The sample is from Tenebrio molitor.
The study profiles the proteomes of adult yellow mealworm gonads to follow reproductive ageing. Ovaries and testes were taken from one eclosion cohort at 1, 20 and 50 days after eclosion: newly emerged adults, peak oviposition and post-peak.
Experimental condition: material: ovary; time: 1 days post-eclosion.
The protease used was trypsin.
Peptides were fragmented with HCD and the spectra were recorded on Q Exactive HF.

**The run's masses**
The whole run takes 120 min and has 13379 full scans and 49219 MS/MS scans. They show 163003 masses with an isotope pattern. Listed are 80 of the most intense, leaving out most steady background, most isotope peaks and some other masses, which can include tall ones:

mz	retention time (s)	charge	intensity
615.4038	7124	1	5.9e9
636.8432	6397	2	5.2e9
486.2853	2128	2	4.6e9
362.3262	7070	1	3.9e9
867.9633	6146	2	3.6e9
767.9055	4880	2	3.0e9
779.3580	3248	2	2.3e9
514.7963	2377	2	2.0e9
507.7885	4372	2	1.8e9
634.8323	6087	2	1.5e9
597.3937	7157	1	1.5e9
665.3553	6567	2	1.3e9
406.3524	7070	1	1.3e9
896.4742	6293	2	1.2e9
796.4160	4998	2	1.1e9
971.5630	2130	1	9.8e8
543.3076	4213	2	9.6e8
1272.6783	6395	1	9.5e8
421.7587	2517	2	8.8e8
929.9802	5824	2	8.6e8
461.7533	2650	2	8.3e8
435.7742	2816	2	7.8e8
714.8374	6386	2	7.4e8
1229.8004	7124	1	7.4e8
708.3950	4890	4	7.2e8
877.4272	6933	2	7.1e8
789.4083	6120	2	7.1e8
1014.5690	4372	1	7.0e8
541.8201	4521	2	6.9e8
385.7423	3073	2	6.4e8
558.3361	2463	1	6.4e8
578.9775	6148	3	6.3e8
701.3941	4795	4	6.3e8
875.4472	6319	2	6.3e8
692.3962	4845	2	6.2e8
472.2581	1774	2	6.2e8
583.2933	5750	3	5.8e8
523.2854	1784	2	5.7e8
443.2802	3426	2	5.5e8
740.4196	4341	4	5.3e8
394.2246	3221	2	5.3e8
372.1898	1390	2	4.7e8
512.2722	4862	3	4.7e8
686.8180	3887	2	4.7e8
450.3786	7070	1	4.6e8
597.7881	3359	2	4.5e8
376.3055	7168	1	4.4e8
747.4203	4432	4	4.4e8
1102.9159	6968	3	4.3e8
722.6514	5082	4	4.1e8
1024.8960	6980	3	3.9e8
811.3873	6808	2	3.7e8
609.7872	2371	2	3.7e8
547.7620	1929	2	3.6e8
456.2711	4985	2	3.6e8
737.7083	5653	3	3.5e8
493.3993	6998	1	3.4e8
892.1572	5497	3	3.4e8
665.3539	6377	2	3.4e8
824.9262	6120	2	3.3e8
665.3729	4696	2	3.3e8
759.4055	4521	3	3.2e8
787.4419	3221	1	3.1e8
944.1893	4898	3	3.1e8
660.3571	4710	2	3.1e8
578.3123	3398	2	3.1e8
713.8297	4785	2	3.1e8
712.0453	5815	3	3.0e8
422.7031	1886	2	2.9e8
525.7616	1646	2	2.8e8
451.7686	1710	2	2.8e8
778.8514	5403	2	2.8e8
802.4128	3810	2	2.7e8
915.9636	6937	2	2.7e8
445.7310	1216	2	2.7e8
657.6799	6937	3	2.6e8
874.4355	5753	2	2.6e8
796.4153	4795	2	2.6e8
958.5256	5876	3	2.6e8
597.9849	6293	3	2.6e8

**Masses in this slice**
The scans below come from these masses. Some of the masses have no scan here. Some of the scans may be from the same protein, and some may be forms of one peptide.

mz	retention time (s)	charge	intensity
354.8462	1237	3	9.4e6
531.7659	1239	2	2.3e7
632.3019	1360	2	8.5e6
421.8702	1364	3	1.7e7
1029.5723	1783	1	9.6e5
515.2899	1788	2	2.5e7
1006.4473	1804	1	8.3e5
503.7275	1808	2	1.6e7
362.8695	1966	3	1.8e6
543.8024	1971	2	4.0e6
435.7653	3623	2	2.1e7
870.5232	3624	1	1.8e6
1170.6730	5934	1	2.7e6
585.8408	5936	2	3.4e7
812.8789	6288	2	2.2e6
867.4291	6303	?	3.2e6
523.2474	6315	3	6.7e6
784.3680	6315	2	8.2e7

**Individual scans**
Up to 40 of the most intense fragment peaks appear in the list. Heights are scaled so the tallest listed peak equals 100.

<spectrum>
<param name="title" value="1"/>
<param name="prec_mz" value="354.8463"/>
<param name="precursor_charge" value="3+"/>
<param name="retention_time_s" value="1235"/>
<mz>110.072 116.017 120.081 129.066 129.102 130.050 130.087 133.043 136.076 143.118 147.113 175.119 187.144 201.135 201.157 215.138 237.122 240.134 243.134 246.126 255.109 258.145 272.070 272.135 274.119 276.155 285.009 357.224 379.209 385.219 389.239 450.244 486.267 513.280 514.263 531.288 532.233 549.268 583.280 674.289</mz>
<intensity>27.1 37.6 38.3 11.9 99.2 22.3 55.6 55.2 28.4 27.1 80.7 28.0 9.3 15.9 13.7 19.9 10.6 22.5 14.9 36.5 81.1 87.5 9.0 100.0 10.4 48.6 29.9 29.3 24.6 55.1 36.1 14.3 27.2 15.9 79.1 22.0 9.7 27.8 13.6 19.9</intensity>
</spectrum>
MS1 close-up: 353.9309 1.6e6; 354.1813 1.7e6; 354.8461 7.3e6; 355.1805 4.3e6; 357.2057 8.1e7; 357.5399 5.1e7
Fragment matches:
- 147.113: y1 +K
- 276.155: y2 +E
- 389.239: y3 +I
- 549.268: y4 +C(+57.02)
- 272.135: b2 +DR
- 385.219: b3 +L
- 514.263: b4 +E
- 674.289: b5 +C(+57.02)
- 129.102: y1-H2O
- 130.087: y1-NH3
- 258.145: y2-H2O
- 255.109: b2-NH3
- 357.224: a3
- 486.267: a4
- 215.138: internal-LE-CO
- 243.134: internal-LE
- 246.126: internal-C(+57.02)I-CO
- 274.119: internal-C(+57.02)I
- 133.043: imm C(cam)
Sequence: DRLEC(+57.02)IEK
Confidence: secure
Protein: Transferrin-like domain-containing protein (GEV33_008718, A0A8J6LC27)

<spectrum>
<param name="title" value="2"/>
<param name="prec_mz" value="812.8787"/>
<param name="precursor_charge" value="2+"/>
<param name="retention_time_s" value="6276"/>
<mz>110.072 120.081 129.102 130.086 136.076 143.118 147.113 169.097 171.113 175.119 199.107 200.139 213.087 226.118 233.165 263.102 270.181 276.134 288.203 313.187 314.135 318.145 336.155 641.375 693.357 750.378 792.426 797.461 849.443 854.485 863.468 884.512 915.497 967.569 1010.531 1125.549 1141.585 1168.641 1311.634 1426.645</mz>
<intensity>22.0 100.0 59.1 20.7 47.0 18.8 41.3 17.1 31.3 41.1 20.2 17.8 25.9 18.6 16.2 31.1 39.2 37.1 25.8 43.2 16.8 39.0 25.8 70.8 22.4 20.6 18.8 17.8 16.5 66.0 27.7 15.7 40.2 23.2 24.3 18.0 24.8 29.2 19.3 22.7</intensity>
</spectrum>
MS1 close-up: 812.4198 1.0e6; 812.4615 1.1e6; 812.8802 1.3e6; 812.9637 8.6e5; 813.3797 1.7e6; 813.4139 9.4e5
Fragment matches:
- 175.119: y1 +R
- 288.203: y2 +I
- 693.357: y5 +FEE
- 792.426: y6 +V
- 863.468: y7 +A
- 1010.531: y8 +F
- 1125.549: y9 +D
- 1426.645: y11 +DE(+57.02)
- 199.107: b2 +TP
- 314.135: b3 +D
- 171.113: a2
- 120.081: imm F
Sequence: TPDE(+57.02)DFAVFEEIR
Confidence: favoured
Protein: Transferrin-like domain-containing protein (GEV33_008718, A0A8J6LC27), if the peptide is right

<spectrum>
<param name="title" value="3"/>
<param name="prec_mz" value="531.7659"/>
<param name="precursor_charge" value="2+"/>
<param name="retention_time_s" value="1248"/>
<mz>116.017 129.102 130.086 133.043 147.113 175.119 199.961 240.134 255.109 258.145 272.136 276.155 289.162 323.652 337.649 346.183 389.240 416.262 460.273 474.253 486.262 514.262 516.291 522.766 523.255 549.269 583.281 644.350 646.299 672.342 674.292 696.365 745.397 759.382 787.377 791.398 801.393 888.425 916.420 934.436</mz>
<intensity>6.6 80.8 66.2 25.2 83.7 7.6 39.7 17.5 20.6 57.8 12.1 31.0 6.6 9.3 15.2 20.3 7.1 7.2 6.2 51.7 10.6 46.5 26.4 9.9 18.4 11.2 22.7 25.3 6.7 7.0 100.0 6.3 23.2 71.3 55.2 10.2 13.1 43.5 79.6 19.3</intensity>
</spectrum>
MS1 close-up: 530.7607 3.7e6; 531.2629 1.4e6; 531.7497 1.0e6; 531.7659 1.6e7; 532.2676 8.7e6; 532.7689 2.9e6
Same neutral mass as scan 1, in a different charge state and at about the same time. The peaks in common include scan 1's b2, b4, b5, y1, y2, y3 and y4.
Fragment matches:
- 147.113: y1 +K
- 276.155: y2 +E
- 389.240: y3 +I
- 549.269: y4 +C(+57.02)
- 791.398: y6 +LE
- 474.253: y7++ +R
- 272.136: b2 +DR
- 514.262: b4 +LE
- 674.292: b5 +C(+57.02)
- 337.649: b5++
- 787.377: b6 +I
- 916.420: b7 +E
- 129.102: y1-H2O
- 130.086: y1-NH3
- 258.145: y2-H2O
- 255.109: b2-NH3
- 646.299: a5
- 759.382: a6
- 888.425: a7
- 522.766: precursor-H2O++
- 523.255: precursor-NH3++
- 133.043: imm C(cam)
Sequence: DRLEC(+57.02)IEK
Confidence: secure
Protein: Transferrin-like domain-containing protein (GEV33_008718, A0A8J6LC27)

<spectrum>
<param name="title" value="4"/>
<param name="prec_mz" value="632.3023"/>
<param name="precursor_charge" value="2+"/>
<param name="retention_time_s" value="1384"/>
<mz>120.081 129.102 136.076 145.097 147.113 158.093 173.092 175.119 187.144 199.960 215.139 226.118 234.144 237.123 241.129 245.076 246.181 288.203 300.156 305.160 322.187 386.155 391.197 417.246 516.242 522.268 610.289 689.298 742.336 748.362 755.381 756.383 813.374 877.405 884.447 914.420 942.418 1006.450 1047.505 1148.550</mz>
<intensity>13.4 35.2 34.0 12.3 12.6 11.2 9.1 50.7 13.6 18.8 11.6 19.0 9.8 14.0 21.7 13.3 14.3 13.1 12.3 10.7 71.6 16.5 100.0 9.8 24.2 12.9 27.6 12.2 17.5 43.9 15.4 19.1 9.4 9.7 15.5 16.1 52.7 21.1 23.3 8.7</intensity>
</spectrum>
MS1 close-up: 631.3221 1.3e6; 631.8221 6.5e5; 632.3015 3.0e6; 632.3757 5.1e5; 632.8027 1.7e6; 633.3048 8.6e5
Fragment matches:
- 175.119: y1 +R
- 322.187: y2 +F
- 522.268: y4 +AE
- 748.362: y6 +PE
- 877.405: y7 +E
- 1006.450: y8 +E
- 516.242: b4
- 742.336: b6 +PE
- 813.374: b7 +A
- 942.418: b8 +E
- 158.093: y1-NH3
- 305.160: y2-NH3
- 241.129: b2-NH3
- 914.420: a8
- 120.081: imm F
Sequence: TREEPEAEFR
Confidence: secure
Protein: Transferrin-like domain-containing protein (GEV33_008718, A0A8J6LC27)

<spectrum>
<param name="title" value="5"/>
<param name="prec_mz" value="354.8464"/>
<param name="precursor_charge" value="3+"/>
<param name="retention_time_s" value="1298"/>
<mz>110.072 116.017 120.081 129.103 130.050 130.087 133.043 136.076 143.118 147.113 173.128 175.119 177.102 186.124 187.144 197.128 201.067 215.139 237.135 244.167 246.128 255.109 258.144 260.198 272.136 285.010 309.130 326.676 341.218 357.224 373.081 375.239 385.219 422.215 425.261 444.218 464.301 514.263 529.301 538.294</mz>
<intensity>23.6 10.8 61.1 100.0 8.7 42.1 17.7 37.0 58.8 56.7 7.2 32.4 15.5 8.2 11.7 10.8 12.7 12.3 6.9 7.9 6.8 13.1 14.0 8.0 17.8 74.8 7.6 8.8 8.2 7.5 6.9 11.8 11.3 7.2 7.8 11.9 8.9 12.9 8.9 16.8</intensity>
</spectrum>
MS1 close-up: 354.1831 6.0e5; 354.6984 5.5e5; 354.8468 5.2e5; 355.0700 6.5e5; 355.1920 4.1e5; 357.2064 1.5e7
Same neutral mass as scan 3, in a different charge state. The peaks in common include that scan's b2, b4 and y1.
Fragment matches:
- 147.113: y1 +K
- 272.136: b2 +DR
- 385.219: b3 +L
- 514.263: b4 +E
- 129.103: y1-H2O
- 130.087: y1-NH3
- 258.144: y2-H2O
- 255.109: b2-NH3
- 357.224: a3
- 133.043: imm C(cam)
Sequence: DRLEC(+57.02)IEK
Confidence: secure
Protein: Transferrin-like domain-containing protein (GEV33_008718, A0A8J6LC27)

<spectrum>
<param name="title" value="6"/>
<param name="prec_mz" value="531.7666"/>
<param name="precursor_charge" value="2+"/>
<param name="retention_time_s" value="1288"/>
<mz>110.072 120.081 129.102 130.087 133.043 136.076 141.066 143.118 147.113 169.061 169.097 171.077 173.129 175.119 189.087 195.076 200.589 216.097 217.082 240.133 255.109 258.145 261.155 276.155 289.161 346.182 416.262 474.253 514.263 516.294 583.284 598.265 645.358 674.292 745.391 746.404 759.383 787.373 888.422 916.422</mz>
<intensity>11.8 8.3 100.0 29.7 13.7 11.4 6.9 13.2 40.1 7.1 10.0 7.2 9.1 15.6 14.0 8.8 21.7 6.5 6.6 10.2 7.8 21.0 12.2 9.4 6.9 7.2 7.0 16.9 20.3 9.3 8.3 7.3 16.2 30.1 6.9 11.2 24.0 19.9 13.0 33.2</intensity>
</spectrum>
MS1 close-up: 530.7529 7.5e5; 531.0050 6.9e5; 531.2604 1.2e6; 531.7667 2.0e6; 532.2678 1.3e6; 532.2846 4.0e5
Same precursor as scan 3. Recurring here: that scan's b4, b5, b6, b7, y1, y2 and y7++.
Fragment matches:
- 147.113: y1 +K
- 276.155: y2 +E
- 474.253: y7++
- 514.263: b4
- 674.292: b5 +C(+57.02)
- 787.373: b6 +I
- 916.422: b7 +E
- 129.102: y1-H2O
- 130.087: y1-NH3
- 258.145: y2-H2O
- 255.109: b2-NH3
- 759.383: a6
- 888.422: a7
- 133.043: imm C(cam)
Sequence: DRLEC(+57.02)IEK
Confidence: secure
Protein: Transferrin-like domain-containing protein (GEV33_008718, A0A8J6LC27)

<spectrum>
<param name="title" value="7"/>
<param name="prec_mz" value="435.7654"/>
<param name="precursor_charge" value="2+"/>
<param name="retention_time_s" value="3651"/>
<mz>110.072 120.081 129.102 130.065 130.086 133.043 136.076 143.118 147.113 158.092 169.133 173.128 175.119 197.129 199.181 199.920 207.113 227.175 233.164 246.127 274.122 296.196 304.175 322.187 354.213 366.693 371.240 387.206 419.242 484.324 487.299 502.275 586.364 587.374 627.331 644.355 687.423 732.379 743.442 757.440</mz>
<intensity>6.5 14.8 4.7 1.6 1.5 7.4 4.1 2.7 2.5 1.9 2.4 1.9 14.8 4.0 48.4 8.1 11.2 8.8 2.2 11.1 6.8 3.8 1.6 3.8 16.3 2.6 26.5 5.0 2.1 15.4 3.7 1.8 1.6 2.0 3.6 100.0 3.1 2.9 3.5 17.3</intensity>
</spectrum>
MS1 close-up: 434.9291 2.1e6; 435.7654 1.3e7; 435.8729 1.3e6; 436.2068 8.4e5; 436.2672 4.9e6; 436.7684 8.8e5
Fragment matches:
- 175.119: y1 +R
- 371.240: y3 +PV
- 484.324: y4 +I
- 644.355: y5 +C(+57.02)
- 757.440: y6 +I
- 227.175: b2 +II
- 387.206: b3 +C(+57.02)
- 158.092: y1-NH3
- 354.213: y3-NH3
- 627.331: y5-NH3
- 199.181: a2
- 169.133: internal-PV-CO
- 197.129: internal-PV
- 246.127: internal-IC(+57.02)-CO
- 274.122: internal-IC(+57.02)
- 133.043: imm C(cam)
Sequence: IIC(+57.02)IPVR
Confidence: secure
Protein: Transferrin-like domain-containing protein (GEV33_008718, A0A8J6LC27)

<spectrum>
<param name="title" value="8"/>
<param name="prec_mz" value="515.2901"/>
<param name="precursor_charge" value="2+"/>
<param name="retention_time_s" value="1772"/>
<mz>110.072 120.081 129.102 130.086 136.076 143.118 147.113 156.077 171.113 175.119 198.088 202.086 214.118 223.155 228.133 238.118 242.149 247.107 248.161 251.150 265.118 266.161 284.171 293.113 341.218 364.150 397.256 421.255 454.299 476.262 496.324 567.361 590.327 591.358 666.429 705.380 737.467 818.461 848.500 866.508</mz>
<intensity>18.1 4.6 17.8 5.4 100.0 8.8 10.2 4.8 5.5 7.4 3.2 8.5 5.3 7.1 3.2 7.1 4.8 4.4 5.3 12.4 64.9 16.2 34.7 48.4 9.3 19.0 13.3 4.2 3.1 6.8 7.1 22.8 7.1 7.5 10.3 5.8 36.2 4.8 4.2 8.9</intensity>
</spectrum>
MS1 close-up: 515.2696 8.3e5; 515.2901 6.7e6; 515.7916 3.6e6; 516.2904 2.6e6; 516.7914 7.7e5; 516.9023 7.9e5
Fragment matches:
- 147.113: y1 +K
- 284.171: y2 +H
- 397.256: y3 +I
- 496.324: y4 +V
- 567.361: y5 +A
- 666.429: y6 +V
- 737.467: y7 +A
- 866.508: y8 +E
- 293.113: b2 +YE
- 364.150: b3 +A
- 129.102: y1-H2O
- 130.086: y1-NH3
- 266.161: y2-H2O
- 848.500: y8-H2O
- 265.118: a2
- 143.118: internal-AV-CO
- 171.113: internal-AV
- 223.155: internal-IH-CO
- 242.149: internal-AVA
- 251.150: internal-IH
- 341.218: internal-AVAV
- 421.255: internal-AVIH
- 110.072: imm H
- 136.076: imm Y
Sequence: YEAVAVIHK
Confidence: secure
Protein: Transferrin-like domain-containing protein (GEV33_008718, A0A8J6LC27)

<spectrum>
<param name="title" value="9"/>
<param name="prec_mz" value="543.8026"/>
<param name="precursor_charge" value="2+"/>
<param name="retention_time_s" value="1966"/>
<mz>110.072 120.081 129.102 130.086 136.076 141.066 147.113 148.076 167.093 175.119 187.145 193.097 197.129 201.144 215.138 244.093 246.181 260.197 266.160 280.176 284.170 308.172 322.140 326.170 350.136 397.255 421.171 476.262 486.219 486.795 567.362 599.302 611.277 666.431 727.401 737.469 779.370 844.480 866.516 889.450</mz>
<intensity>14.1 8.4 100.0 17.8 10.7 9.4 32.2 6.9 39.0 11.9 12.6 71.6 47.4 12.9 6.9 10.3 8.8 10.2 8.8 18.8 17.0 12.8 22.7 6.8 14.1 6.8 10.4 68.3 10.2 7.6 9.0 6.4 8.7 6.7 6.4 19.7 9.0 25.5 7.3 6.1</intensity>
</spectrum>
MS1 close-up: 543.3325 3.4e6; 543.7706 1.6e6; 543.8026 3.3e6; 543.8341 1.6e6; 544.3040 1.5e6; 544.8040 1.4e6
Relative to scan 8, the neutral mass is about 57.02 Da heavier. Shared peaks include scan 8's y1, y2, y3, y5, y6, y7 and y8. Moved by the same mass: that scan's b2 to 350.136, b3 to 421.171.
Fragment matches:
- 147.113: y1 +K
- 284.170: y2 +H
- 397.255: y3 +I
- 567.362: y5 +AV
- 666.431: y6 +V
- 737.469: y7 +A
- 866.516: y8 +E
- 350.136: b2 +(+57.02)-YE
- 421.171: b3 +A
- 129.102: y1-H2O
- 130.086: y1-NH3
- 266.160: y2-H2O
- 193.097: a1
- 322.140: a2
- 110.072: imm H
- 136.076: imm Y
Sequence: (+57.02)-YEAVAVIHK
Confidence: probable
Protein: Transferrin-like domain-containing protein (GEV33_008718, A0A8J6LC27)

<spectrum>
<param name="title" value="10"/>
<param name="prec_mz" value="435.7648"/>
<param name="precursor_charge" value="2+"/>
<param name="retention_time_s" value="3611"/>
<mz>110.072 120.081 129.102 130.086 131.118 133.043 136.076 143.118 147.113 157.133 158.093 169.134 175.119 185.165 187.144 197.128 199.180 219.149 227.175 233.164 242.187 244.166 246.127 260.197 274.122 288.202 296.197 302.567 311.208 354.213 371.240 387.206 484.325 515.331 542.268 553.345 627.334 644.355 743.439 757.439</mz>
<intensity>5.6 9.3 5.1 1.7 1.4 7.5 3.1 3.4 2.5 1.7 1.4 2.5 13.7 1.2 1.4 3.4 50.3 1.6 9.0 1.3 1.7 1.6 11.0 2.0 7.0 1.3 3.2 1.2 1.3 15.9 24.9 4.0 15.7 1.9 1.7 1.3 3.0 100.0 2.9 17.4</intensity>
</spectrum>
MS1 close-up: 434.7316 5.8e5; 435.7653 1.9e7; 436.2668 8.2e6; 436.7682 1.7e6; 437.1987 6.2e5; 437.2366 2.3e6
The same precursor as scan 7. Shared peaks include scan 7's b2, b3, y1, y3, y4, y5 and y6.
Fragment matches:
- 175.119: y1 +R
- 371.240: y3 +PV
- 484.325: y4 +I
- 644.355: y5 +C(+57.02)
- 757.439: y6 +I
- 227.175: b2 +II
- 387.206: b3 +C(+57.02)
- 158.093: y1-NH3
- 354.213: y3-NH3
- 627.334: y5-NH3
- 199.180: a2
- 169.134: internal-PV-CO
- 197.128: internal-PV
- 246.127: internal-IC(+57.02)-CO
- 274.122: internal-IC(+57.02)
- 133.043: imm C(cam)
Sequence: IIC(+57.02)IPVR
Confidence: secure
Protein: Transferrin-like domain-containing protein (GEV33_008718, A0A8J6LC27)

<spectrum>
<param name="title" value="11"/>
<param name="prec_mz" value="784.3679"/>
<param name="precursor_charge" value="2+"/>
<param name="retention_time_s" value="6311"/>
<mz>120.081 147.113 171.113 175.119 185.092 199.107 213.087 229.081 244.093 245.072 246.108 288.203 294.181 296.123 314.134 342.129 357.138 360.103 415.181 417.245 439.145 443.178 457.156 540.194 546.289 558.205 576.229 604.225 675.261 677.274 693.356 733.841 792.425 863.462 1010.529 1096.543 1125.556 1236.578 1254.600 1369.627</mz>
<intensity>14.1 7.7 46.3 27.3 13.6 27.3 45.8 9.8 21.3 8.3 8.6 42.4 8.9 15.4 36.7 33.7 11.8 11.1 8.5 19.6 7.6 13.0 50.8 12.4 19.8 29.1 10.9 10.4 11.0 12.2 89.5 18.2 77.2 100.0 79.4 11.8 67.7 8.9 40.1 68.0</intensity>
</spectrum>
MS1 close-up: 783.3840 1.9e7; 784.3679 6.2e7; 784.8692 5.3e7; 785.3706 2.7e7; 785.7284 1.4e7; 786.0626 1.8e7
Fragment matches:
- 175.119: y1 +R
- 288.203: y2 +I
- 417.245: y3 +E
- 546.289: y4 +E
- 693.356: y5 +F
- 792.425: y6 +V
- 863.462: y7 +A
- 1010.529: y8 +F
- 1125.556: y9 +D
- 1254.600: y10 +E
- 1369.627: y11 +D
- 733.841: y12++ +P
- 199.107: b2 +TP
- 314.134: b3 +D
- 443.178: b4 +E
- 558.205: b5 +D
- 1236.578: y10-H2O
- 296.123: b3-H2O
- 540.194: b5-H2O
- 171.113: a2
- 415.181: a4
- 185.092: internal-PD-CO
- 213.087: internal-PD
- 342.129: internal-PDE
- 360.103: internal-DED
- 457.156: internal-PDED
- 604.225: internal-PDEDF
- 675.261: internal-PDEDFA
- 120.081: imm F
Sequence: TPDEDFAVFEEIR
Confidence: secure
Protein: Transferrin-like domain-containing protein (GEV33_008718, A0A8J6LC27)

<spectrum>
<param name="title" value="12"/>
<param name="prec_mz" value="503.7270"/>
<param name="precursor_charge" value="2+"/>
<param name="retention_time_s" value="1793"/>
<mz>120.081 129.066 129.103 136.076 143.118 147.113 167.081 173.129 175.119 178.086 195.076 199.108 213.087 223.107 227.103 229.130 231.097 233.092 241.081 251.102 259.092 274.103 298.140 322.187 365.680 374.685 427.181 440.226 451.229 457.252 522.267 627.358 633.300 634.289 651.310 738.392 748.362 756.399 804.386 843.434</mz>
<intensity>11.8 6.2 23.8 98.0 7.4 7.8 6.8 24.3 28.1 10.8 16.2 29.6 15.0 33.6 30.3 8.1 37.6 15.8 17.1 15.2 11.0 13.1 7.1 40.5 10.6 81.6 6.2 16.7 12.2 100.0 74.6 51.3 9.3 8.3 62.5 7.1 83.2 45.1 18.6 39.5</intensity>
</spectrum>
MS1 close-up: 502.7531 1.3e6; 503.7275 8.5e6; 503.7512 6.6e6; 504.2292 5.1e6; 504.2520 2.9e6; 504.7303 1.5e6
Relative to scan 4, the neutral mass is about 257.15 Da lighter. Shared peaks include that scan's y1, y2, y4 and y6. Moved by the same mass: scan 4's b4 to 259.092 (b2 here).
Fragment matches:
- 175.119: y1 +R
- 322.187: y2 +F
- 451.229: y3 +E
- 522.267: y4 +A
- 651.310: y5 +E
- 748.362: y6 +P
- 374.685: y6++
- 259.092: b2 +EE
- 633.300: y5-H2O
- 634.289: y5-NH3
- 365.680: y6-H2O++
- 241.081: b2-H2O
- 231.097: a2
- 199.108: internal-EP-CO
- 227.103: internal-EP
- 298.140: internal-PEA
- 427.181: internal-EPEA
- 120.081: imm F
Sequence: EEPEAEFR
Confidence: secure
Protein: Transferrin-like domain-containing protein (GEV33_008718, A0A8J6LC27)
Apparently also in the isolation window: YSEGLPGQR, charge 2, m/z 503.75; its peaks: b2 251.102, y4 457.252, y6 627.358, y7 756.399, y8 843.434

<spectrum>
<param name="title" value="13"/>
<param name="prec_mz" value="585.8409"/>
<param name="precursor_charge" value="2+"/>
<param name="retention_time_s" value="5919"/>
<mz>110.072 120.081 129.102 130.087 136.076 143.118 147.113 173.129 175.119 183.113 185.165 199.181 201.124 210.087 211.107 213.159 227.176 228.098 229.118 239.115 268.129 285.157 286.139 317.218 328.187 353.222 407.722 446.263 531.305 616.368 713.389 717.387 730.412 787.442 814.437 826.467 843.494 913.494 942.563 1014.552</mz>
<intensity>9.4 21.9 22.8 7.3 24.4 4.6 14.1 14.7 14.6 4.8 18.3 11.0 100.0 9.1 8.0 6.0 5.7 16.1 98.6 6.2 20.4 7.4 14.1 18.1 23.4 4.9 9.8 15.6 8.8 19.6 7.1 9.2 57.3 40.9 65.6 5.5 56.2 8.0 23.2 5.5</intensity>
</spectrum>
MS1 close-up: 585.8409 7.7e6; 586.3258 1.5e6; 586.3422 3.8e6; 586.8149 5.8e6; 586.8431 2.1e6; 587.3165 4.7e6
Fragment matches:
- 147.113: y1 +K
- 317.218: y3 +GL
- 446.263: y4 +E
- 616.368: y6 +GI
- 730.412: y7 +N
- 843.494: y8 +I
- 942.563: y9 +V
- 229.118: b2 +DL
- 328.187: b3 +V
- 129.102: y1-H2O
- 130.087: y1-NH3
- 713.389: y7-NH3
- 826.467: y8-NH3
- 211.107: b2-H2O
- 201.124: a2
- 185.165: internal-LV-CO
- 213.159: internal-LV
- 285.157: internal-ING
Sequence: DLVINGIEGLK
Confidence: secure
Protein: Transferrin-like domain-containing protein (GEV33_008718, A0A8J6LC27)

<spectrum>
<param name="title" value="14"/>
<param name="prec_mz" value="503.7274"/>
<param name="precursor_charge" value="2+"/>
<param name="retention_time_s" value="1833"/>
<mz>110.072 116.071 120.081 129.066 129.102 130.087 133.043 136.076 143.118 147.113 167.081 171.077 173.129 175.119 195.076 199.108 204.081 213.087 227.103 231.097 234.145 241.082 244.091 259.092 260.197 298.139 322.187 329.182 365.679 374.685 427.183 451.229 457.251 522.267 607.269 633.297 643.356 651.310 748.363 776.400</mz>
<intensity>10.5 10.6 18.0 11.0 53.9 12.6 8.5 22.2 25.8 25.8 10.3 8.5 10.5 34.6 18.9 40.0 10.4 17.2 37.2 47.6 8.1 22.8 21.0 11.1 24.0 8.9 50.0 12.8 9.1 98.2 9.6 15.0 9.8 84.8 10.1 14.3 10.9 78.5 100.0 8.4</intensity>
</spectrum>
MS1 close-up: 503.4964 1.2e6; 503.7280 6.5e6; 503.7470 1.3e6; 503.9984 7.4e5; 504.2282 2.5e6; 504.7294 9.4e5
The same precursor as scan 12. The peaks in common include scan 12's b2, y1, y2, y3, y4, y5, y6 and y6++.
Fragment matches:
- 175.119: y1 +R
- 322.187: y2 +F
- 451.229: y3 +E
- 522.267: y4 +A
- 651.310: y5 +E
- 748.363: y6 +P
- 374.685: y6++
- 259.092: b2 +EE
- 633.297: y5-H2O
- 365.679: y6-H2O++
- 241.082: b2-H2O
- 231.097: a2
- 199.108: internal-EP-CO
- 227.103: internal-EP
- 298.139: internal-PEA
- 427.183: internal-EPEA
- 120.081: imm F
Sequence: EEPEAEFR
Confidence: secure
Protein: Transferrin-like domain-containing protein (GEV33_008718, A0A8J6LC27)

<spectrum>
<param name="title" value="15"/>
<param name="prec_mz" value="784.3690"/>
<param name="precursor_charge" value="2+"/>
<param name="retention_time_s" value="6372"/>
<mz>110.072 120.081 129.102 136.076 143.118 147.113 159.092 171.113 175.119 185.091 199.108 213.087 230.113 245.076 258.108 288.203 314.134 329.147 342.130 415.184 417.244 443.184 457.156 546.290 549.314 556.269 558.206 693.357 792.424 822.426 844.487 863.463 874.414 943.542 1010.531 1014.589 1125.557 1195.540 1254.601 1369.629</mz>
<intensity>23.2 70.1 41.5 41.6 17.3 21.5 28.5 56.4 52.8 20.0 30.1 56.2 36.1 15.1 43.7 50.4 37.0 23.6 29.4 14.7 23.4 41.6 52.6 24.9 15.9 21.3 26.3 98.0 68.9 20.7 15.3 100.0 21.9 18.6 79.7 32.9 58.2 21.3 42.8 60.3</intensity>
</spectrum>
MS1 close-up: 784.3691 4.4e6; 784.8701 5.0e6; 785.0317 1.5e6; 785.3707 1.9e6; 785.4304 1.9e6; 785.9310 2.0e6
Same precursor as scan 11. The peaks in common include scan 11's y4, y5, y6, y7, y8, y9, y10 and y11.
Fragment matches:
- 175.119: y1 +R
- 288.203: y2 +I
- 417.244: y3 +E
- 546.290: y4 +E
- 693.357: y5 +F
- 792.424: y6 +V
- 863.463: y7 +A
- 1010.531: y8 +F
- 1125.557: y9 +D
- 1254.601: y10 +E
- 1369.629: y11 +D
- 199.108: b2 +TP
- 314.134: b3 +D
- 558.206: b5 +ED
- 171.113: a2
- 185.091: internal-PD-CO
- 213.087: internal-PD
- 245.076: internal-DE
- 342.130: internal-PDE
- 457.156: internal-PDED
- 120.081: imm F
Sequence: TPDEDFAVFEEIR
Confidence: secure
Protein: Transferrin-like domain-containing protein (GEV33_008718, A0A8J6LC27)

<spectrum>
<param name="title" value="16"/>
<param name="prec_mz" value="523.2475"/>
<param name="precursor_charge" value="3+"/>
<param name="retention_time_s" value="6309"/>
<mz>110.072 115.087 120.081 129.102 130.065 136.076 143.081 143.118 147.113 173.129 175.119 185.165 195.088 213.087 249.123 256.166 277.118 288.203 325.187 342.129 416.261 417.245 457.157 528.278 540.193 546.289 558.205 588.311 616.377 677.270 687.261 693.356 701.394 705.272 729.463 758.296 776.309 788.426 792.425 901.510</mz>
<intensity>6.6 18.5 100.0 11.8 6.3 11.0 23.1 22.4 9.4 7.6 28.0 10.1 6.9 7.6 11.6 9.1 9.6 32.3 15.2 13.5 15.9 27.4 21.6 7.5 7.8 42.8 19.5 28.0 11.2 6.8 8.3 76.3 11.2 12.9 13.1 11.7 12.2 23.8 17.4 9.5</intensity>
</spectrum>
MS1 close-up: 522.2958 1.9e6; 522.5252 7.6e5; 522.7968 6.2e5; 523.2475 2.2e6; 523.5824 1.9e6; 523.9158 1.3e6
Same neutral mass as scan 11, at another charge and at about the same time. Recurring here: that scan's b5, y1, y2, y3, y4, y5 and y6.
Fragment matches:
- 175.119: y1 +R
- 288.203: y2 +I
- 417.245: y3 +E
- 546.289: y4 +E
- 693.356: y5 +F
- 792.425: y6 +V
- 558.205: b5
- 705.272: b6 +F
- 776.309: b7 +A
- 528.278: y4-H2O
- 540.193: b5-H2O
- 687.261: b6-H2O
- 758.296: b7-H2O
- 213.087: internal-PD
- 249.123: internal-FE-CO
- 277.118: internal-FE
- 342.129: internal-PDE
- 457.157: internal-PDED
- 120.081: imm F
Sequence: TPDEDFAVFEEIR
Confidence: secure
Protein: Transferrin-like domain-containing protein (GEV33_008718, A0A8J6LC27)

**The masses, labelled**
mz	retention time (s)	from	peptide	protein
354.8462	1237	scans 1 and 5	DRLEC(+57.02)IEK	Transferrin-like domain-containing protein (A0A8J6LC27)
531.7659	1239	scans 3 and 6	DRLEC(+57.02)IEK	Transferrin-like domain-containing protein (A0A8J6LC27)
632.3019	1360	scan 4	TREEPEAEFR	Transferrin-like domain-containing protein (A0A8J6LC27)
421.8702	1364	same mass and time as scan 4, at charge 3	TREEPEAEFR	Transferrin-like domain-containing protein (A0A8J6LC27)
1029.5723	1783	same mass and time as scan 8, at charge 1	YEAVAVIHK	Transferrin-like domain-containing protein (A0A8J6LC27)
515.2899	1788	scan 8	YEAVAVIHK	Transferrin-like domain-containing protein (A0A8J6LC27)
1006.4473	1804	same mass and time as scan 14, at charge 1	EEPEAEFR	Transferrin-like domain-containing protein (A0A8J6LC27)
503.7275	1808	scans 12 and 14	EEPEAEFR	Transferrin-like domain-containing protein (A0A8J6LC27)
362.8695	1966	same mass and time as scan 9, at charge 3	(+57.02)-YEAVAVIHK	Transferrin-like domain-containing protein (A0A8J6LC27)
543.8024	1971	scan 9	(+57.02)-YEAVAVIHK	Transferrin-like domain-containing protein (A0A8J6LC27)
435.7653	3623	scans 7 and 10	IIC(+57.02)IPVR	Transferrin-like domain-containing protein (A0A8J6LC27)
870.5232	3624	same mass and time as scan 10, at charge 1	IIC(+57.02)IPVR	Transferrin-like domain-containing protein (A0A8J6LC27)
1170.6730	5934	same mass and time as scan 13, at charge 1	DLVINGIEGLK	Transferrin-like domain-containing protein (A0A8J6LC27)
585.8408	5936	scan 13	DLVINGIEGLK	Transferrin-like domain-containing protein (A0A8J6LC27)
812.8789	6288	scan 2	TPDE(+57.02)DFAVFEEIR (uncertain)	Transferrin-like domain-containing protein (A0A8J6LC27), if the peptide is right
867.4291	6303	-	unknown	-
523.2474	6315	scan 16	TPDEDFAVFEEIR	Transferrin-like domain-containing protein (A0A8J6LC27)
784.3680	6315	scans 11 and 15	TPDEDFAVFEEIR	Transferrin-like domain-containing protein (A0A8J6LC27)

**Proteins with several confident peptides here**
- Scans 1, 3, 4, 5, 6, 7, 8, 9, 10, 11, 12, 13, 14, 15 and 16: 7 peptides of Transferrin-like domain-containing protein (GEV33_008718, A0A8J6LC27). These scans cover residues 347-361 and 383-425 of its 1012 residues. Scan 2 may belong here too.